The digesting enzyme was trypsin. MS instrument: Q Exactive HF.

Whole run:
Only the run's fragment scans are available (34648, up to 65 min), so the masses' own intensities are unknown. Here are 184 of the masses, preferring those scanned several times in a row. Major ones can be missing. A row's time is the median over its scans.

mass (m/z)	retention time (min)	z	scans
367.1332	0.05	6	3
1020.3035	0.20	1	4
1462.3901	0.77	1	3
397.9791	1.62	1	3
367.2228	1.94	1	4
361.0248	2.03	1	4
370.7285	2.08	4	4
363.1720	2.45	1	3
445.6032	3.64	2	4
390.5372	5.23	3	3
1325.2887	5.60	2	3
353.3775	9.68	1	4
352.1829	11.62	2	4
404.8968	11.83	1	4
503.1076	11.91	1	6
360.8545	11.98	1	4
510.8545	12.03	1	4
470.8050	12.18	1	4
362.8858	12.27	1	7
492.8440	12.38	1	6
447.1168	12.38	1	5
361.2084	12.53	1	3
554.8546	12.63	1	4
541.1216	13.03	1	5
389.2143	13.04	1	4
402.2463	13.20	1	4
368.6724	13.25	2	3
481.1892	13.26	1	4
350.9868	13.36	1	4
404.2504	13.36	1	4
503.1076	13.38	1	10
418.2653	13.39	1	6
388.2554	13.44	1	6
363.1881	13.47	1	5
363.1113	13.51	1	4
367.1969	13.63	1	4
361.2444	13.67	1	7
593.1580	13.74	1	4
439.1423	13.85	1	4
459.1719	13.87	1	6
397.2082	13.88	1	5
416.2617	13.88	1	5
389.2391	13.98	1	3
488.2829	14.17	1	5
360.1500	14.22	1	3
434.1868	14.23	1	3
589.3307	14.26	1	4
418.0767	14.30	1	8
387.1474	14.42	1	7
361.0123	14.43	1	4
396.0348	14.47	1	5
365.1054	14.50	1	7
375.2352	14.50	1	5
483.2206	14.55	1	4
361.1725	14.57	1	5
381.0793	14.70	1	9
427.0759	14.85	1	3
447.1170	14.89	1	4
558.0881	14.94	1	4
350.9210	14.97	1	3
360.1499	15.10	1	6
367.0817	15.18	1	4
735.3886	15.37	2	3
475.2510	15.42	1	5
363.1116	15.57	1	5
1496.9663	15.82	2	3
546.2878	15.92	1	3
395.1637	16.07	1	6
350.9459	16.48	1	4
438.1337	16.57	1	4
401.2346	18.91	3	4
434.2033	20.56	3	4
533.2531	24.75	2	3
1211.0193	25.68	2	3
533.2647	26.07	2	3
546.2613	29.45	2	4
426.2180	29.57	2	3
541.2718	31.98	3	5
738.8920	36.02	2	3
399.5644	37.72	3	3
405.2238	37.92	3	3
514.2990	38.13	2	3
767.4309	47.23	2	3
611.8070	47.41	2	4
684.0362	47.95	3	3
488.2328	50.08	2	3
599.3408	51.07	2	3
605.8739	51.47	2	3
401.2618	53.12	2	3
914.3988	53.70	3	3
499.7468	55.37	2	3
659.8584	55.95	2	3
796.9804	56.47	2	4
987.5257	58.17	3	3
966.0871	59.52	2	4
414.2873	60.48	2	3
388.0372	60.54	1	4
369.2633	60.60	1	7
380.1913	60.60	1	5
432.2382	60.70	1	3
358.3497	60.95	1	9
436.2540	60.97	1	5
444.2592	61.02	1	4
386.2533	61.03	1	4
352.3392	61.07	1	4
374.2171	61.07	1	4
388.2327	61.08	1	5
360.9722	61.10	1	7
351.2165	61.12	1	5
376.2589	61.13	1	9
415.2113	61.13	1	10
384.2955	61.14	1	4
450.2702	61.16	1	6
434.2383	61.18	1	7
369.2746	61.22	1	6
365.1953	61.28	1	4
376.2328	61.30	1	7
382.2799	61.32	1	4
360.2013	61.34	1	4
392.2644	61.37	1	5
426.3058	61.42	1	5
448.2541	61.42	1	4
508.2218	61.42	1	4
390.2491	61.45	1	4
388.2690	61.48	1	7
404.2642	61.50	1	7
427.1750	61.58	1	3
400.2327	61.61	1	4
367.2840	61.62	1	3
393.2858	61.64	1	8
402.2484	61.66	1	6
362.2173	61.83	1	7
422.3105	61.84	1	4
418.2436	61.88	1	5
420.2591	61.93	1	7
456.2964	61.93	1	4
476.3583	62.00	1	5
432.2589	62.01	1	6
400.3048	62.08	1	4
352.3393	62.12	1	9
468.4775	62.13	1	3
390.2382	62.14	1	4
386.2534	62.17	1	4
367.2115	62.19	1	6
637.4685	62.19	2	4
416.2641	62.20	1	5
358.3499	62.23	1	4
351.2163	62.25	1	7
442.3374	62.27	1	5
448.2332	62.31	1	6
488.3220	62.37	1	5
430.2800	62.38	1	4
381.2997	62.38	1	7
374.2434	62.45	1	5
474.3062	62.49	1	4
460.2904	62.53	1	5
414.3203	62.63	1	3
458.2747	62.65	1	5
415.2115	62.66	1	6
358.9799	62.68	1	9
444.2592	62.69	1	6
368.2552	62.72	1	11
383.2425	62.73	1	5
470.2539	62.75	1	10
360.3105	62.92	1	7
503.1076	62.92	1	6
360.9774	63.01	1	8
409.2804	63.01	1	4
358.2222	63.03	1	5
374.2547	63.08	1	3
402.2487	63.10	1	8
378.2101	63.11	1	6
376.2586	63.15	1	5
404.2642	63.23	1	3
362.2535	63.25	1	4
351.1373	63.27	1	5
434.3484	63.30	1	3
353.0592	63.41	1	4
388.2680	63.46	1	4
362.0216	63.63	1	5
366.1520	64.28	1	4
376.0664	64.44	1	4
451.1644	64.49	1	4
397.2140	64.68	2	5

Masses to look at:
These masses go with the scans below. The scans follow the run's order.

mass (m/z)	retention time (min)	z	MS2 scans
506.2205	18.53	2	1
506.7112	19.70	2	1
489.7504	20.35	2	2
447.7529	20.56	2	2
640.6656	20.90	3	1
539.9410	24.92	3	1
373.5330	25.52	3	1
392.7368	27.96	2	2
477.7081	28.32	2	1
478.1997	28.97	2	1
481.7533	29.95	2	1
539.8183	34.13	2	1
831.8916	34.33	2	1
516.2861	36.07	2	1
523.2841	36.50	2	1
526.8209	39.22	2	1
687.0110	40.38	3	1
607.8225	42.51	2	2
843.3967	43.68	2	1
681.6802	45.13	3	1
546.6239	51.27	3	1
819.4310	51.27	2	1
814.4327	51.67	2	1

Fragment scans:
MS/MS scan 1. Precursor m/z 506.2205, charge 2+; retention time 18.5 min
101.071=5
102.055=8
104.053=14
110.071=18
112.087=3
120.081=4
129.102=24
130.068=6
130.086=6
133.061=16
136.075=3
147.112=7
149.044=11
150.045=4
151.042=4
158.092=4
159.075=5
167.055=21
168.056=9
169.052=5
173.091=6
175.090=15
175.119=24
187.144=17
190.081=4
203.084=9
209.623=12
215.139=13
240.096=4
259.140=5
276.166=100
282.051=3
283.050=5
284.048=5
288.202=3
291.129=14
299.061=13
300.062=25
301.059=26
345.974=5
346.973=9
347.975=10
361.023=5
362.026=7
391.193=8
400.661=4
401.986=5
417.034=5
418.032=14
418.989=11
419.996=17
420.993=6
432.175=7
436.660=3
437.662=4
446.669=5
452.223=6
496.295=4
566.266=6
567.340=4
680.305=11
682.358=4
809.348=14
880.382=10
Labelled peaks:
y1: 175.119
y4: 452.223
y5: 566.266
y6: 680.305
y7: 809.348
y8: 880.382
b2: 203.084
y1-NH3: 158.092
a2: 175.090
imm(E): 102.055
imm(M): 104.053
imm(R-NH3): 112.087
imm(Y): 136.075
Hits:
1. MAENNGGYR - 99%

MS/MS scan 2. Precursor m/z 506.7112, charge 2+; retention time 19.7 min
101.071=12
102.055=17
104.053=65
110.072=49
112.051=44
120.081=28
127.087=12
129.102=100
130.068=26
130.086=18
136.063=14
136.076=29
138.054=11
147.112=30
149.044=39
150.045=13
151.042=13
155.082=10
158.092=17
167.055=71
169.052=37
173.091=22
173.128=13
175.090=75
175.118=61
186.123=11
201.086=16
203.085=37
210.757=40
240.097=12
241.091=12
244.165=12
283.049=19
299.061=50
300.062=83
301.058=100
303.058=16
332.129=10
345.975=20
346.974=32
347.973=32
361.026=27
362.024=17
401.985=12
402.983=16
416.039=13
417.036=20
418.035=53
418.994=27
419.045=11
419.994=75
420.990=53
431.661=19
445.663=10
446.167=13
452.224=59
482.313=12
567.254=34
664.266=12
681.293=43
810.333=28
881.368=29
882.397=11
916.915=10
Compared with scan 1, the neutral mass is about 0.98 Da heavier. The peaks in common include that scan's b2, y1 and y4. Moved by the same mass: that scan's y5 to 567.254, y6 to 681.293, y7 to 810.333, y8 to 881.368.
Labelled peaks:
y1: 175.118
y4: 452.224
y5: 567.254
y6: 681.293
y7: 810.333
y8: 881.368
b2: 203.085
b3: 332.129
b4: 446.167
y1-NH3: 158.092
y6-NH3: 664.266
a2: 175.090
imm(E): 102.055
imm(M): 104.053
imm(Y): 136.076
Hits:
1. MAENN(+0.98)GGYR - 99%

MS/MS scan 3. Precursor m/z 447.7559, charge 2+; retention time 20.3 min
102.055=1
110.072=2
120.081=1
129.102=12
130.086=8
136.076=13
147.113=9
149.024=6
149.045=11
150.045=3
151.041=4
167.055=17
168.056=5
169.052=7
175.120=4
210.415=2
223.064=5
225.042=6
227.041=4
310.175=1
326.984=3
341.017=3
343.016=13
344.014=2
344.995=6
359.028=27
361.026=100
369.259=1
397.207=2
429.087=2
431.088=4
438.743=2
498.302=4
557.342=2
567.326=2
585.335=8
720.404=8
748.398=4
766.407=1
Labelled peaks:
y1: 147.113
y2: 310.175
y3: 397.207
b3: 369.259
b4: 498.302
b5: 585.335
b6: 748.398
y1-H2O: 129.102
y1-NH3: 130.086
b5-H2O: 567.326
a5: 557.342
a6: 720.404
imm(E): 102.055
imm(Y): 136.076
Hits:
1. RLVESYK - 99%

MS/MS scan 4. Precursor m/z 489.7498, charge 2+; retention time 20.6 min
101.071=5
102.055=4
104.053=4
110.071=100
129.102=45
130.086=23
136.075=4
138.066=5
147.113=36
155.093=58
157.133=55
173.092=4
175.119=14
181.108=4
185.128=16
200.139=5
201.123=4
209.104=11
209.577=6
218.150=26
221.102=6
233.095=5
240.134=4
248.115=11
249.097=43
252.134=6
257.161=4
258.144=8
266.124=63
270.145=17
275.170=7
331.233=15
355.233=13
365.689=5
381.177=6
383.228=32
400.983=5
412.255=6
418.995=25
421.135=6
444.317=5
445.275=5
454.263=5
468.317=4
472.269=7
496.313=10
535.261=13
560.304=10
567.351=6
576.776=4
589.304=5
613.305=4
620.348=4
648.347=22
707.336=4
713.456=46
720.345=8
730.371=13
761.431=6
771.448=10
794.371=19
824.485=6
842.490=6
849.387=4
Labelled peaks:
y1: 147.113
y2: 275.170
y4: 445.275
y5: 560.304
y6: 707.336
y7: 794.371
b2: 185.128
y1-H2O: 129.102
y1-NH3: 130.086
y2-H2O: 257.161
y2-NH3: 258.144
y7-CH4SO: 730.371
a2: 157.133
imm(Q): 101.071
imm(M): 104.053
Hits:
1. ALSM(+15.99)DAVQK - 99%
Probable co-eluting peptide: HQPTAIIAK [z=2] - y2 218.150, b2 266.124, y3 331.233, y4 444.317, b5 535.261, b6 648.347, y7 713.456, b7 761.431

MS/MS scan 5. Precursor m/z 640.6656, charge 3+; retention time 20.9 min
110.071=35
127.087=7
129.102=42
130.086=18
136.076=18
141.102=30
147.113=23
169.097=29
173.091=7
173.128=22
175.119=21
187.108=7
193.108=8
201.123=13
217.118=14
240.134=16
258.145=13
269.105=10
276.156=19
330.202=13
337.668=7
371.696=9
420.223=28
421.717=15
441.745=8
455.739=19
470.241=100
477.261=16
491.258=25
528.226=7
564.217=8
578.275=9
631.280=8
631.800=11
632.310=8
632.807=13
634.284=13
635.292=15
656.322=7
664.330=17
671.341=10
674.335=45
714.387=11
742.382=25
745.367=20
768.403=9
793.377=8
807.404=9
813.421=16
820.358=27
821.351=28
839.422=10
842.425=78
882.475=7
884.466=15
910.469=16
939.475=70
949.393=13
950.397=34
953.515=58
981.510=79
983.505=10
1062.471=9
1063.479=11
Labelled peaks:
y1: 147.113
y2: 276.156
y6: 674.335
y6++: 337.668
y7: 745.367
y8: 842.425
y8++: 421.717
y9: 939.475
y9++: 470.241
b5: 671.341
b6: 742.382
b6++: 371.696
b7: 839.422
b7++: 420.223
b8: 910.469
b8++: 455.739
b9: 981.510
b9++: 491.258
y1-H2O: 129.102
y1-NH3: 130.086
y2-H2O: 258.145
y6-H2O: 656.322
a6: 714.387
a8: 882.475
a9: 953.515
int. AP-CO: 141.102
int. AP: 169.097
int. TA: 173.091
int. APA: 240.134
int. PTAEE: 528.226
Hits:
1. RKQEEAPAAPPAPTAEEK - 99%

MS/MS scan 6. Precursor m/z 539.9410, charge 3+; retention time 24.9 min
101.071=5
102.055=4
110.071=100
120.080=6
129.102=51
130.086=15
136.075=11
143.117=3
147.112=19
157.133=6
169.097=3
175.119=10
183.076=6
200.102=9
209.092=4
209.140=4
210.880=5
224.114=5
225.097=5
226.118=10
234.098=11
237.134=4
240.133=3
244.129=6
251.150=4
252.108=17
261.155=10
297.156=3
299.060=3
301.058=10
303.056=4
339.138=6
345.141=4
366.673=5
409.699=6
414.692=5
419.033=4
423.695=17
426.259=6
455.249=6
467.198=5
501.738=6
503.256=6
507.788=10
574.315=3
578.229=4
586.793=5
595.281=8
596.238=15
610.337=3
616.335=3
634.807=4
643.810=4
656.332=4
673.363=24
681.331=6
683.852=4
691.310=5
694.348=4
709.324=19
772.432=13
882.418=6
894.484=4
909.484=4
Labelled peaks: no assignments
Hits: unassigned

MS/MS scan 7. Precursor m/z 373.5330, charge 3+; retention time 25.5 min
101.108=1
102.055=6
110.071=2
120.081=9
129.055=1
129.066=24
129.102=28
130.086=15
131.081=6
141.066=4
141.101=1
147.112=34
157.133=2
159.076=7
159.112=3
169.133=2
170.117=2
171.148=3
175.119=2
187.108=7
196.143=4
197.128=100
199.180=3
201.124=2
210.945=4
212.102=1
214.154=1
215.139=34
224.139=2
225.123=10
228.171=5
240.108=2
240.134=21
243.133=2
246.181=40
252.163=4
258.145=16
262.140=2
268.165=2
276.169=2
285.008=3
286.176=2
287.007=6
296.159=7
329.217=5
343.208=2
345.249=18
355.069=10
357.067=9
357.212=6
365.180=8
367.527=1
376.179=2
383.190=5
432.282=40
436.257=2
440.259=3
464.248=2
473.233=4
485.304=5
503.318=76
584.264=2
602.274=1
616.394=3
Labelled peaks:
y1: 147.112
y2: 262.140
y3: 376.179
y4: 473.233
y5: 602.274
y1-H2O: 129.102
y1-NH3: 130.086
y5-H2O: 584.264
b2-H2O: 224.139
b2-NH3: 225.123
a2: 214.154
prec-H2O+++: 367.527
imm(K): 101.108
imm(E): 102.055
imm(F): 120.081
Hits:
1. QLFKEPNDK - 90%

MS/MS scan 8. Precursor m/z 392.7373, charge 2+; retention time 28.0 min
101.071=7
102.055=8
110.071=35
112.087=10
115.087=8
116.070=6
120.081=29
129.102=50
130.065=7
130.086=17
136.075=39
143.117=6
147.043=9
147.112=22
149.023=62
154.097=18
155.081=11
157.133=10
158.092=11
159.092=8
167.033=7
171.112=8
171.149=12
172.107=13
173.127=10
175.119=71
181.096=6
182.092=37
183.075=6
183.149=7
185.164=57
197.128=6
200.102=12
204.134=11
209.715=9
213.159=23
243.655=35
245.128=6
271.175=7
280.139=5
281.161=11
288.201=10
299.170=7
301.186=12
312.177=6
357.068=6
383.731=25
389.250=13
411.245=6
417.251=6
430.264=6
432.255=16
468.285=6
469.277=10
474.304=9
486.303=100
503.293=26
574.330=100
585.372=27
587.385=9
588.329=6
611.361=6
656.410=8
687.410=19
Labelled peaks:
y1: 175.119
y2: 288.201
y3: 389.250
y4: 486.303
y4++: 243.655
y5: 585.372
y6: 656.410
b2: 200.102
b3: 299.170
y1-NH3: 158.092
y4-NH3: 469.277
b2-H2O: 182.092
b2-NH3: 183.075
b3-H2O: 281.161
a1: 101.071
a2: 172.107
a3: 271.175
prec-H2O++: 383.731
imm(R-NH3): 112.087
Hits:
1. QAVPTLR - 99%

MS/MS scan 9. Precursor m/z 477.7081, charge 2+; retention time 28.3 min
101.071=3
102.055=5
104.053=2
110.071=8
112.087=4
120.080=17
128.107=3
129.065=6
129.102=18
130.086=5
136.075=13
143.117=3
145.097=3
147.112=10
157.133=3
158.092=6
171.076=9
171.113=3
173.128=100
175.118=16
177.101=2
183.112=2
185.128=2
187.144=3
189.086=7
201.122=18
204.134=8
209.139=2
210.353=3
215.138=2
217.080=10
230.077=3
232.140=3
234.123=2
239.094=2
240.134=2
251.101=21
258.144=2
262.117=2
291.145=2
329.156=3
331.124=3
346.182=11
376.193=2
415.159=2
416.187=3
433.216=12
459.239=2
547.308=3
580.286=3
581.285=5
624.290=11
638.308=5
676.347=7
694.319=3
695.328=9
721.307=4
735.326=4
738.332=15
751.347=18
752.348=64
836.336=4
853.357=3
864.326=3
Labelled peaks:
y1: 175.118
y2: 232.140
y3: 346.182
y5: 624.290
y6: 738.332
y7: 853.357
b2: 217.080
b3: 331.124
y1-NH3: 158.092
y3-NH3: 329.156
y6-NH3: 721.307
y7-NH3: 836.336
a2: 189.086
imm(M): 104.053
imm(R-NH3): 112.087
imm(F): 120.080
Hits:
1. TDNFMNGR - 99%

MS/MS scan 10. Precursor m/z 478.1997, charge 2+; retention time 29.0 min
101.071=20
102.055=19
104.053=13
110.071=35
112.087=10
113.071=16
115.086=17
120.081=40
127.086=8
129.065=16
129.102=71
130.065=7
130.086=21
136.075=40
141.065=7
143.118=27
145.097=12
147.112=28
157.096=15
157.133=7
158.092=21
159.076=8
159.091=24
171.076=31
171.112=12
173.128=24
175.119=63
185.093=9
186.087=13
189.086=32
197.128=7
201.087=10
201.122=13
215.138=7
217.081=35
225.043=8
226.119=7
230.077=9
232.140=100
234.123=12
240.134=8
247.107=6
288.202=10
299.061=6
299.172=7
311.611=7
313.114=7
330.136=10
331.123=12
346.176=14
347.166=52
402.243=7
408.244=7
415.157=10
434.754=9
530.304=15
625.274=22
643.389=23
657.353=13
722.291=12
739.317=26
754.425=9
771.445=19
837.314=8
Against scan 9, this peptide measures about 0.98 Da heavier. The peaks in common include that scan's b2, b3, y1 and y2. Moved by the same mass: scan 9's y3 to 347.166, y5 to 625.274, y6 to 739.317.
Labelled peaks:
y1: 175.119
y2: 232.140
y3: 347.166
y5: 625.274
y6: 739.317
b2: 217.081
b3: 331.123
y1-NH3: 158.092
y3-NH3: 330.136
y6-NH3: 722.291
y7-NH3: 837.314
b3-H2O: 313.114
a2: 189.086
imm(M): 104.053
imm(R-NH3): 112.087
imm(F): 120.081
Hits:
1. TDNFMN(+0.98)GR - 99%

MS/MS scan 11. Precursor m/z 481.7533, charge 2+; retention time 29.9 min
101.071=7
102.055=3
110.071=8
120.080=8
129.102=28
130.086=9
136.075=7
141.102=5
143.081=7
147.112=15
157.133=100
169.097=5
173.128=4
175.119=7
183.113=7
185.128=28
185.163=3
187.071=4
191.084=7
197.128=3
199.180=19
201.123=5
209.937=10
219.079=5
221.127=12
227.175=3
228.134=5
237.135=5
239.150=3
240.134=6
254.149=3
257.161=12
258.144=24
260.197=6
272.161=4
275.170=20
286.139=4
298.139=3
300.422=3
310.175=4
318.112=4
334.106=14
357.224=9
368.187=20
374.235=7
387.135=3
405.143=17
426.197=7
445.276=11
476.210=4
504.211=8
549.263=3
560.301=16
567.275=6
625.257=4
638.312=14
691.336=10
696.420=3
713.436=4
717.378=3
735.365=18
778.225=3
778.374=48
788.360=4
Relative to scan 4, this peptide measures about 15.99 Da lighter. Shared peaks include that scan's b2, y1, y2, y4 and y5. Shifted by that mass: that scan's y6 to 691.336, y7 to 778.374.
Labelled peaks:
y1: 147.112
y2: 275.170
y3: 374.235
y4: 445.276
y5: 560.301
y6: 691.336
y7: 778.374
b2: 185.128
b3: 272.161
y1-H2O: 129.102
y1-NH3: 130.086
y2-H2O: 257.161
y2-NH3: 258.144
b3-H2O: 254.149
a2: 157.133
int. LS-CO: 173.128
int. LS-H2O: 183.113
int. DA: 187.071
int. SM-CO: 191.084
int. LS: 201.123
int. SM: 219.079
int. VQ: 228.134
int. DAV: 286.139
int. MDA: 318.112
int. SMD: 334.106
int. SMDA: 405.143
imm(Q): 101.071
Hits:
1. ALSMDAVQK - 99%

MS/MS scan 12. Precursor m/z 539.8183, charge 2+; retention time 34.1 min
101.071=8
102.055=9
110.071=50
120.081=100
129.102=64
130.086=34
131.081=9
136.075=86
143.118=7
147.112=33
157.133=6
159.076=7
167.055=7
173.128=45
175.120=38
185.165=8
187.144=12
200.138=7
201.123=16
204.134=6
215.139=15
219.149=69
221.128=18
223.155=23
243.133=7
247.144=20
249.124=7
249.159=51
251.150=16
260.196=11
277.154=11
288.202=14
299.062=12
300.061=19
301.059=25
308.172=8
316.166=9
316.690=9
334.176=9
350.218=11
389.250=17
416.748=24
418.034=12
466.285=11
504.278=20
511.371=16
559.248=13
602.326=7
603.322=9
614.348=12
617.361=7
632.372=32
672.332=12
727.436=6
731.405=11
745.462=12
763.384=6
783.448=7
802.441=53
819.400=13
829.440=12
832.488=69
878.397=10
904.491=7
Labelled peaks:
y1: 175.120
y2: 288.202
y3: 389.250
y4: 504.278
y5: 632.372
y5++: 316.690
y6: 745.462
y7: 832.488
y7++: 416.748
y8++: 466.285
b2: 247.144
b3: 334.176
b3-H2O: 316.166
a2: 219.149
imm(F): 120.081
Hits:
1. FVSLKDTIR - 99%

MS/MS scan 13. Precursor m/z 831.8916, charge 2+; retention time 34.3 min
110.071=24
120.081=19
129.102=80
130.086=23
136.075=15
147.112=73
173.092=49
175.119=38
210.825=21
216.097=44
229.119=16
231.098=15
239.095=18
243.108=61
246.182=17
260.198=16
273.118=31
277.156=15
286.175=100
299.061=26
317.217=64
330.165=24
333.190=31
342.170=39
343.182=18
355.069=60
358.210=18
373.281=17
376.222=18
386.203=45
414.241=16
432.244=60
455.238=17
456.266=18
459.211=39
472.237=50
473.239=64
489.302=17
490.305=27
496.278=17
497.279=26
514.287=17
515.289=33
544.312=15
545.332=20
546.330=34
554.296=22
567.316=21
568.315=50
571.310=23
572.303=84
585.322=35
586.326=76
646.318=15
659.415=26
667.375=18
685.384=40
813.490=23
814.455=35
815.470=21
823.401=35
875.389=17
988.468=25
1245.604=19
Labelled peaks:
y1: 147.112
y6: 646.318
y8: 875.389
y9: 988.468
y12: 1245.604
b3: 216.097
y1-H2O: 129.102
y1-NH3: 130.086
Hits:
1. SGAMAGTVLNDADNQAK - 90%

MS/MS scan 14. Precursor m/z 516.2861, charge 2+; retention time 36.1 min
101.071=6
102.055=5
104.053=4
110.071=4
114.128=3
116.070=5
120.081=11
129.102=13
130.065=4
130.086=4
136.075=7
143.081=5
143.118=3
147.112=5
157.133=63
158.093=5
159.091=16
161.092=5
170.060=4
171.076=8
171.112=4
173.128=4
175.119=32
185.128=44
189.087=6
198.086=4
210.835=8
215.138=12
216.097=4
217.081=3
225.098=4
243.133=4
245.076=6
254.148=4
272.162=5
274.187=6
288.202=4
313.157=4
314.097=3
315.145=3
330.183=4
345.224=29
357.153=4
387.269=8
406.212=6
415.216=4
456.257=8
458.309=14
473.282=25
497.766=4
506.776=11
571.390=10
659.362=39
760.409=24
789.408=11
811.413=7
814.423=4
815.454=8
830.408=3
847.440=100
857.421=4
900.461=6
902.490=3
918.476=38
Labelled peaks:
y1: 175.119
y2: 288.202
y3: 345.224
y4: 473.282
y5: 659.362
y5++: 330.183
y6: 760.409
y7: 847.440
y8: 918.476
b2: 185.128
b3: 272.162
y1-NH3: 158.093
y4-NH3: 456.257
y7-NH3: 830.408
y7-H2O++: 415.216
y8-H2O: 900.461
b3-H2O: 254.148
a2: 157.133
int. GI-CO: 143.118
int. ST-CO: 161.092
int. ST-H2O: 171.076
int. GI: 171.112
int. ST: 189.087
int. WQ: 315.145
imm(Q): 101.071
imm(W): 159.091
Hits:
1. LASTWQGIR - 99%

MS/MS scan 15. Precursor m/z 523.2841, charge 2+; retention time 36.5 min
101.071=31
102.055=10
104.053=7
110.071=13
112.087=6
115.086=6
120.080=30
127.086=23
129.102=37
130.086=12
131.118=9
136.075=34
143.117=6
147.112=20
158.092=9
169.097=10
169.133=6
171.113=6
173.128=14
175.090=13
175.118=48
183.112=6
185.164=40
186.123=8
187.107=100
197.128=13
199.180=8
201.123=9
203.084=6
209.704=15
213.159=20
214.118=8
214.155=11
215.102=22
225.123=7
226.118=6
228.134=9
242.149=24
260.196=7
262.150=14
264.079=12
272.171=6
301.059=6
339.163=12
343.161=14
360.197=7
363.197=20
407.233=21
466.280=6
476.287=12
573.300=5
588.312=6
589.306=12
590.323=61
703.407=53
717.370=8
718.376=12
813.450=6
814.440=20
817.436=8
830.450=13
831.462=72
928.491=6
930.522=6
Labelled peaks:
y1: 175.118
y2: 262.150
y3: 363.197
y4: 476.287
y5: 590.323
y6: 703.407
y7: 831.462
b2: 215.102
b3: 343.161
y1-NH3: 158.092
y5-NH3: 573.300
y7-H2O: 813.450
y7-NH3: 814.440
y7-H2O++: 407.233
a2: 187.107
int. QL-CO: 214.155
int. VQ: 228.134
int. QL: 242.149
imm(Q): 101.071
imm(R-NH3): 112.087
Hits:
1. DVQLNLTSR - 99%

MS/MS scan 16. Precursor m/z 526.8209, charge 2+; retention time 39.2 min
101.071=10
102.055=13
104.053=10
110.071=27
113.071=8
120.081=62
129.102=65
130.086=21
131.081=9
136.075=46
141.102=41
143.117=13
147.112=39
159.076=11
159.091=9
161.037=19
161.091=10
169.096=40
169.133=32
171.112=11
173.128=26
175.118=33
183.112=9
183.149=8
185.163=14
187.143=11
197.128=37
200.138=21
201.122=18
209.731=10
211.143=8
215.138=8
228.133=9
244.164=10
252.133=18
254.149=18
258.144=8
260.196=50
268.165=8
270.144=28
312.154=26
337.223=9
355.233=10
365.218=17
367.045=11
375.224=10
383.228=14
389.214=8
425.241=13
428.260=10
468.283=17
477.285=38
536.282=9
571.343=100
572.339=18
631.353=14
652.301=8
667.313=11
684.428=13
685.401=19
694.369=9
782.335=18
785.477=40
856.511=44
Labelled peaks:
y1: 147.112
y2: 260.196
y3: 375.224
y5: 571.343
y6: 684.428
y7: 785.477
y8: 856.511
y9++: 477.285
b2: 197.128
b3: 268.165
y1-H2O: 129.102
y1-NH3: 130.086
y9-H2O++: 468.283
a2: 169.133
int. PAT-H2O: 252.133
int. PAT: 270.144
int. PVD: 312.154
int. PATI: 383.228
int. IPVD: 425.241
Hits:
1. VPATIPVDLK - 99%

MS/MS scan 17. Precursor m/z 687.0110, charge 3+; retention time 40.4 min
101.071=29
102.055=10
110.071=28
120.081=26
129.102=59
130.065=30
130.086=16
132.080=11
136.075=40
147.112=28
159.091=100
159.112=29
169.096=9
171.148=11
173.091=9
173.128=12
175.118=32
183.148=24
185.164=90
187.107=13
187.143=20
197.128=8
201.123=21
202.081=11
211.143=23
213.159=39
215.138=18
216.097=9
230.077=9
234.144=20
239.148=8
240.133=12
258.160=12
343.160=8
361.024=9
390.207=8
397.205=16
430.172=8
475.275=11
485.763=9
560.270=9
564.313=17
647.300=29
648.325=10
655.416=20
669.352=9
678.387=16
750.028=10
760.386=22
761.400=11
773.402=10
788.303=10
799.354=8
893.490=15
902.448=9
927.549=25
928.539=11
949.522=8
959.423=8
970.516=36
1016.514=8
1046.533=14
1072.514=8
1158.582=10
Labelled peaks:
y1: 147.112
y2: 234.144
y3: 397.205
y4: 560.270
y5: 647.300
y6: 760.386
y8: 970.516
y8++: 485.763
b2: 213.159
y1-H2O: 129.102
y1-NH3: 130.086
a2: 185.164
int. EYH: 430.172
imm(Q): 101.071
imm(E): 102.055
imm(H): 110.071
imm(Y): 136.075
Hits:
1. LVEYHQM(+15.99)TAPLISYYSK - 99%

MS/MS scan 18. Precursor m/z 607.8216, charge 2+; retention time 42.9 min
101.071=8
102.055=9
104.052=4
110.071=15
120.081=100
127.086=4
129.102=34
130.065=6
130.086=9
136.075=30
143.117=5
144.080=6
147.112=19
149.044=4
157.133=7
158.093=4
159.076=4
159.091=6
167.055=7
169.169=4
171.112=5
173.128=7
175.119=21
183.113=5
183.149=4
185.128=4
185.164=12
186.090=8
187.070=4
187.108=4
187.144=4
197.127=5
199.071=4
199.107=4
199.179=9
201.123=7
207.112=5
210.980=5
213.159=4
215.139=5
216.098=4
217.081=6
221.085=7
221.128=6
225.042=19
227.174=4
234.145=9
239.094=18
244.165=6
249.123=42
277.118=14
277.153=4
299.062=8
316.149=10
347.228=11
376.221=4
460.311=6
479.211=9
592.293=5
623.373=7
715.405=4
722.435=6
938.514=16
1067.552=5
Labelled peaks: no assignments
Hits: unidentified

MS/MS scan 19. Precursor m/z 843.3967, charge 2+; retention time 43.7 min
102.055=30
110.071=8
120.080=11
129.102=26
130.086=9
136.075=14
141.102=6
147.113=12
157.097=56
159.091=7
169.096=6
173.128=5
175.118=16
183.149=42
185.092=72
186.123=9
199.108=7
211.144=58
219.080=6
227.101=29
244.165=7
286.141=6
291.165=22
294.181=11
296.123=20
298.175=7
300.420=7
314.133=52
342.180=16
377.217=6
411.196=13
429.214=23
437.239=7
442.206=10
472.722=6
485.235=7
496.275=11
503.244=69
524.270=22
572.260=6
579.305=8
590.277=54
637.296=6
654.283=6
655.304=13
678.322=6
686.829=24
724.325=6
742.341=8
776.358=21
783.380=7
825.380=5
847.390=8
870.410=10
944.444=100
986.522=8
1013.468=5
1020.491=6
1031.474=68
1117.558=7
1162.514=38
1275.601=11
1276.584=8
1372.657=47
Labelled peaks:
y1: 147.113
y3: 291.165
y5: 503.244
y6: 590.277
y7: 776.358
y8: 847.390
y9: 944.444
y9++: 472.722
y10: 1031.474
y11: 1162.514
y12: 1275.601
y13: 1372.657
y13++: 686.829
b2: 185.092
b3: 314.133
b5: 524.270
b6: 655.304
b7: 742.341
y1-H2O: 129.102
y1-NH3: 130.086
y5-H2O: 485.235
y6-H2O: 572.260
y10-H2O: 1013.468
y13-NH3++: 678.322
b3-H2O: 296.123
b6-H2O: 637.296
b7-H2O: 724.325
a2: 157.097
a3: 286.141
a5: 496.275
int. PA-CO: 141.102
int. PA: 169.096
int. PL-CO: 183.149
int. PE-CO: 199.108
int. PL: 211.144
int. MS: 219.080
int. PE: 227.101
int. PLMS: 429.214
int. PEPL: 437.239
int. SPAW: 442.206
int. PAWSPD: 654.283
imm(E): 102.055
imm(W): 159.091
Hits:
1. SPEPLMSPAWSPDGSK - 99%

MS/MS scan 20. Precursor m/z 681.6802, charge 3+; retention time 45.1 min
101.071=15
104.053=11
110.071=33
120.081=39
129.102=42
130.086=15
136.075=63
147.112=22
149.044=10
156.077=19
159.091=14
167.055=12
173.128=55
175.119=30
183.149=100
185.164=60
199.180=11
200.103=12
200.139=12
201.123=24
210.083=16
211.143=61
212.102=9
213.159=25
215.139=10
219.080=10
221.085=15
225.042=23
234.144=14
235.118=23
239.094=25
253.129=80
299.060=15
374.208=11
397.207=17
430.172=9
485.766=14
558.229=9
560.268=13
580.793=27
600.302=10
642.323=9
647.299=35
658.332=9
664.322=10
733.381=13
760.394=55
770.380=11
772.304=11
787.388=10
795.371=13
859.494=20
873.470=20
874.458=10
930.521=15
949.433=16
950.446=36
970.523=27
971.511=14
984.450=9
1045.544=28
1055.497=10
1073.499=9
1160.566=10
Relative to scan 17, this peptide measures about 15.99 Da lighter. Recurring here: scan 17's b2, y1, y2, y3, y4, y5, y8 and y8++.
Labelled peaks:
y1: 147.112
y2: 234.144
y3: 397.207
y4: 560.268
y5: 647.299
y7: 873.470
y8: 970.523
y8++: 485.766
b2: 213.159
b5: 642.323
b6: 770.380
b9: 1073.499
y1-H2O: 129.102
y1-NH3: 130.086
b8-H2O: 984.450
b9-H2O: 1055.497
b13-H2O++: 733.381
a2: 185.164
int. EYH: 430.172
int. EYHQ: 558.229
imm(Q): 101.071
imm(M): 104.053
imm(H): 110.071
imm(Y): 136.075
Hits:
1. LVEYHQMTAPLISYYSK - 99%

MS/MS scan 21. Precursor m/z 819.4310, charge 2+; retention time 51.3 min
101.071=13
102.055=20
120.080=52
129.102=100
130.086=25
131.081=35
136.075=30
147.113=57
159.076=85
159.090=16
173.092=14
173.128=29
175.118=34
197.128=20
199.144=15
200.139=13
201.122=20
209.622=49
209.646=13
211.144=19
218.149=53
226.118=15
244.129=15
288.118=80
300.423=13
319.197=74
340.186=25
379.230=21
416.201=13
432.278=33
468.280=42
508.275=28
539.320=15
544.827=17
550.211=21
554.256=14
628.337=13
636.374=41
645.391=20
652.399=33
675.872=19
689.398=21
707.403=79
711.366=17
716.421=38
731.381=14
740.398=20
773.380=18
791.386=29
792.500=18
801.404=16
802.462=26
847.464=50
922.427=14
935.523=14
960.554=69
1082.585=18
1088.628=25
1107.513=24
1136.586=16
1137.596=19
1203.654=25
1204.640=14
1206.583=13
Labelled peaks:
y1: 147.113
y2: 218.149
y3: 319.197
y4: 432.278
y6: 645.391
y7: 716.421
y8: 847.464
y9: 960.554
y10: 1088.628
y10++: 544.827
y11: 1203.654
y12++: 675.872
y13++: 740.398
b2: 159.076
b3: 288.118
b5: 550.211
b7: 791.386
b8: 922.427
b10: 1107.513
b10++: 554.256
b11: 1206.583
y1-H2O: 129.102
y1-NH3: 130.086
y2-H2O: 200.139
y2-NH3: 201.122
y13-H2O++: 731.381
b7-H2O: 773.380
a2: 131.081
int. TA: 173.092
int. DK: 244.129
imm(E): 102.055
imm(F): 120.080
Hits:
1. SAEFDKLMANVLTAK - 99%

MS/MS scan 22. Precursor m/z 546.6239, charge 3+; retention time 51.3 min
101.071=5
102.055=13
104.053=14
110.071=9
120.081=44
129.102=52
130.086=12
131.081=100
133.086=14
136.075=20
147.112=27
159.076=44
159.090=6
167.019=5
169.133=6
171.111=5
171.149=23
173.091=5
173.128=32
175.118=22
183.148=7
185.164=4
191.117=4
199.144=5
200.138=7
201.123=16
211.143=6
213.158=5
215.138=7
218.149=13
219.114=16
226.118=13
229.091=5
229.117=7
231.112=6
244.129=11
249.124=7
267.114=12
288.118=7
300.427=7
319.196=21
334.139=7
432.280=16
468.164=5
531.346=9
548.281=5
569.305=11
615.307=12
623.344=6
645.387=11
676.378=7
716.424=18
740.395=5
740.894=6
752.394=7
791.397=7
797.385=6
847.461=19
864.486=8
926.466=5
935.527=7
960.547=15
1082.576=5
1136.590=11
Same neutral mass as scan 21, at another charge and at about the same time. Recurring here: that scan's y2, y3, y4, y6, y7, y8, y9 and y13++.
Labelled peaks:
y1: 147.112
y2: 218.149
y3: 319.196
y4: 432.280
y5: 531.346
y6: 645.387
y7: 716.424
y8: 847.461
y9: 960.547
y13++: 740.395
b2: 159.076
b3: 288.118
b7: 791.397
y1-H2O: 129.102
y1-NH3: 130.086
y2-H2O: 200.138
y2-NH3: 201.123
a2: 131.081
int. TA: 173.091
int. VL-CO: 185.164
int. VL: 213.158
int. LT: 215.138
int. DK: 244.129
imm(E): 102.055
imm(M): 104.053
imm(F): 120.081
y13++ isotope: 740.894
Hits:
1. SAEFDKLMANVLTAK - 99%

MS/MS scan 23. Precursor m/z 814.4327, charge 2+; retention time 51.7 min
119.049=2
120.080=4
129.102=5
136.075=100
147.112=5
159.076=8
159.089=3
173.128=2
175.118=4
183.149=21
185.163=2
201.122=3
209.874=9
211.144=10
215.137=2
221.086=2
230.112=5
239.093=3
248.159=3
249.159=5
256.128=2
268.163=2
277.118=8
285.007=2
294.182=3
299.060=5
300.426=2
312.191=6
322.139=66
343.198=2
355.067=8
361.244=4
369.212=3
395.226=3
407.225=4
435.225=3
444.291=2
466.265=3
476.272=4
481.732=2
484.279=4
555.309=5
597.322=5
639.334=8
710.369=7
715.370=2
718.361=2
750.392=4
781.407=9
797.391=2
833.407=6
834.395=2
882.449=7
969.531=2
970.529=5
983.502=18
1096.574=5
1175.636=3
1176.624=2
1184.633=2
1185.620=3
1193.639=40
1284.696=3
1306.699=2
Labelled peaks:
y1: 147.112
y2: 248.159
y3: 361.244
y4: 476.272
y5: 639.334
y6: 710.369
y7: 781.407
y8: 882.449
y9: 983.502
y10: 1096.574
y11: 1193.639
y11++: 597.322
b2: 159.076
b3: 322.139
b4: 435.225
y1-H2O: 129.102
y11-H2O: 1175.636
y11-NH3: 1176.624
a4: 407.225
int. LP-CO: 183.149
int. LP: 211.144
int. IT: 215.137
int. PIT-H2O: 294.182
int. PIT: 312.191
int. PITTA: 484.279
int. PITTAA: 555.309
imm(Y): 136.075
Hits:
1. TGYLPITTAAYDLTK - 99%

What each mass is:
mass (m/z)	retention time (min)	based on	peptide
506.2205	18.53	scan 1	MAENNGGYR
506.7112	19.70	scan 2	MAENN(+0.98)GGYR
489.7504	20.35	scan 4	ALSM(+15.99)DAVQK
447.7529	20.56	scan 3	RLVESYK
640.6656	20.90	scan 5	RKQEEAPAAPPAPTAEEK
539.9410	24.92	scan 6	unassigned
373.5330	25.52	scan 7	QLFKEPNDK
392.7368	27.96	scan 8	QAVPTLR
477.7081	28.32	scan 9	TDNFMNGR
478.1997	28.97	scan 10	TDNFMN(+0.98)GR
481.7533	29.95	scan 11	ALSMDAVQK
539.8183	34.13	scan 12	FVSLKDTIR
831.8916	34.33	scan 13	SGAMAGTVLNDADNQAK
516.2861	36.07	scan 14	LASTWQGIR
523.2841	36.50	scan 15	DVQLNLTSR
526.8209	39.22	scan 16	VPATIPVDLK
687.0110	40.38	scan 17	LVEYHQM(+15.99)TAPLISYYSK
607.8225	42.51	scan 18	unassigned
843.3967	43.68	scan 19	SPEPLMSPAWSPDGSK
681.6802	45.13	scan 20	LVEYHQMTAPLISYYSK
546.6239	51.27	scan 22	SAEFDKLMANVLTAK
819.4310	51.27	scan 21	SAEFDKLMANVLTAK
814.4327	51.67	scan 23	TGYLPITTAAYDLTK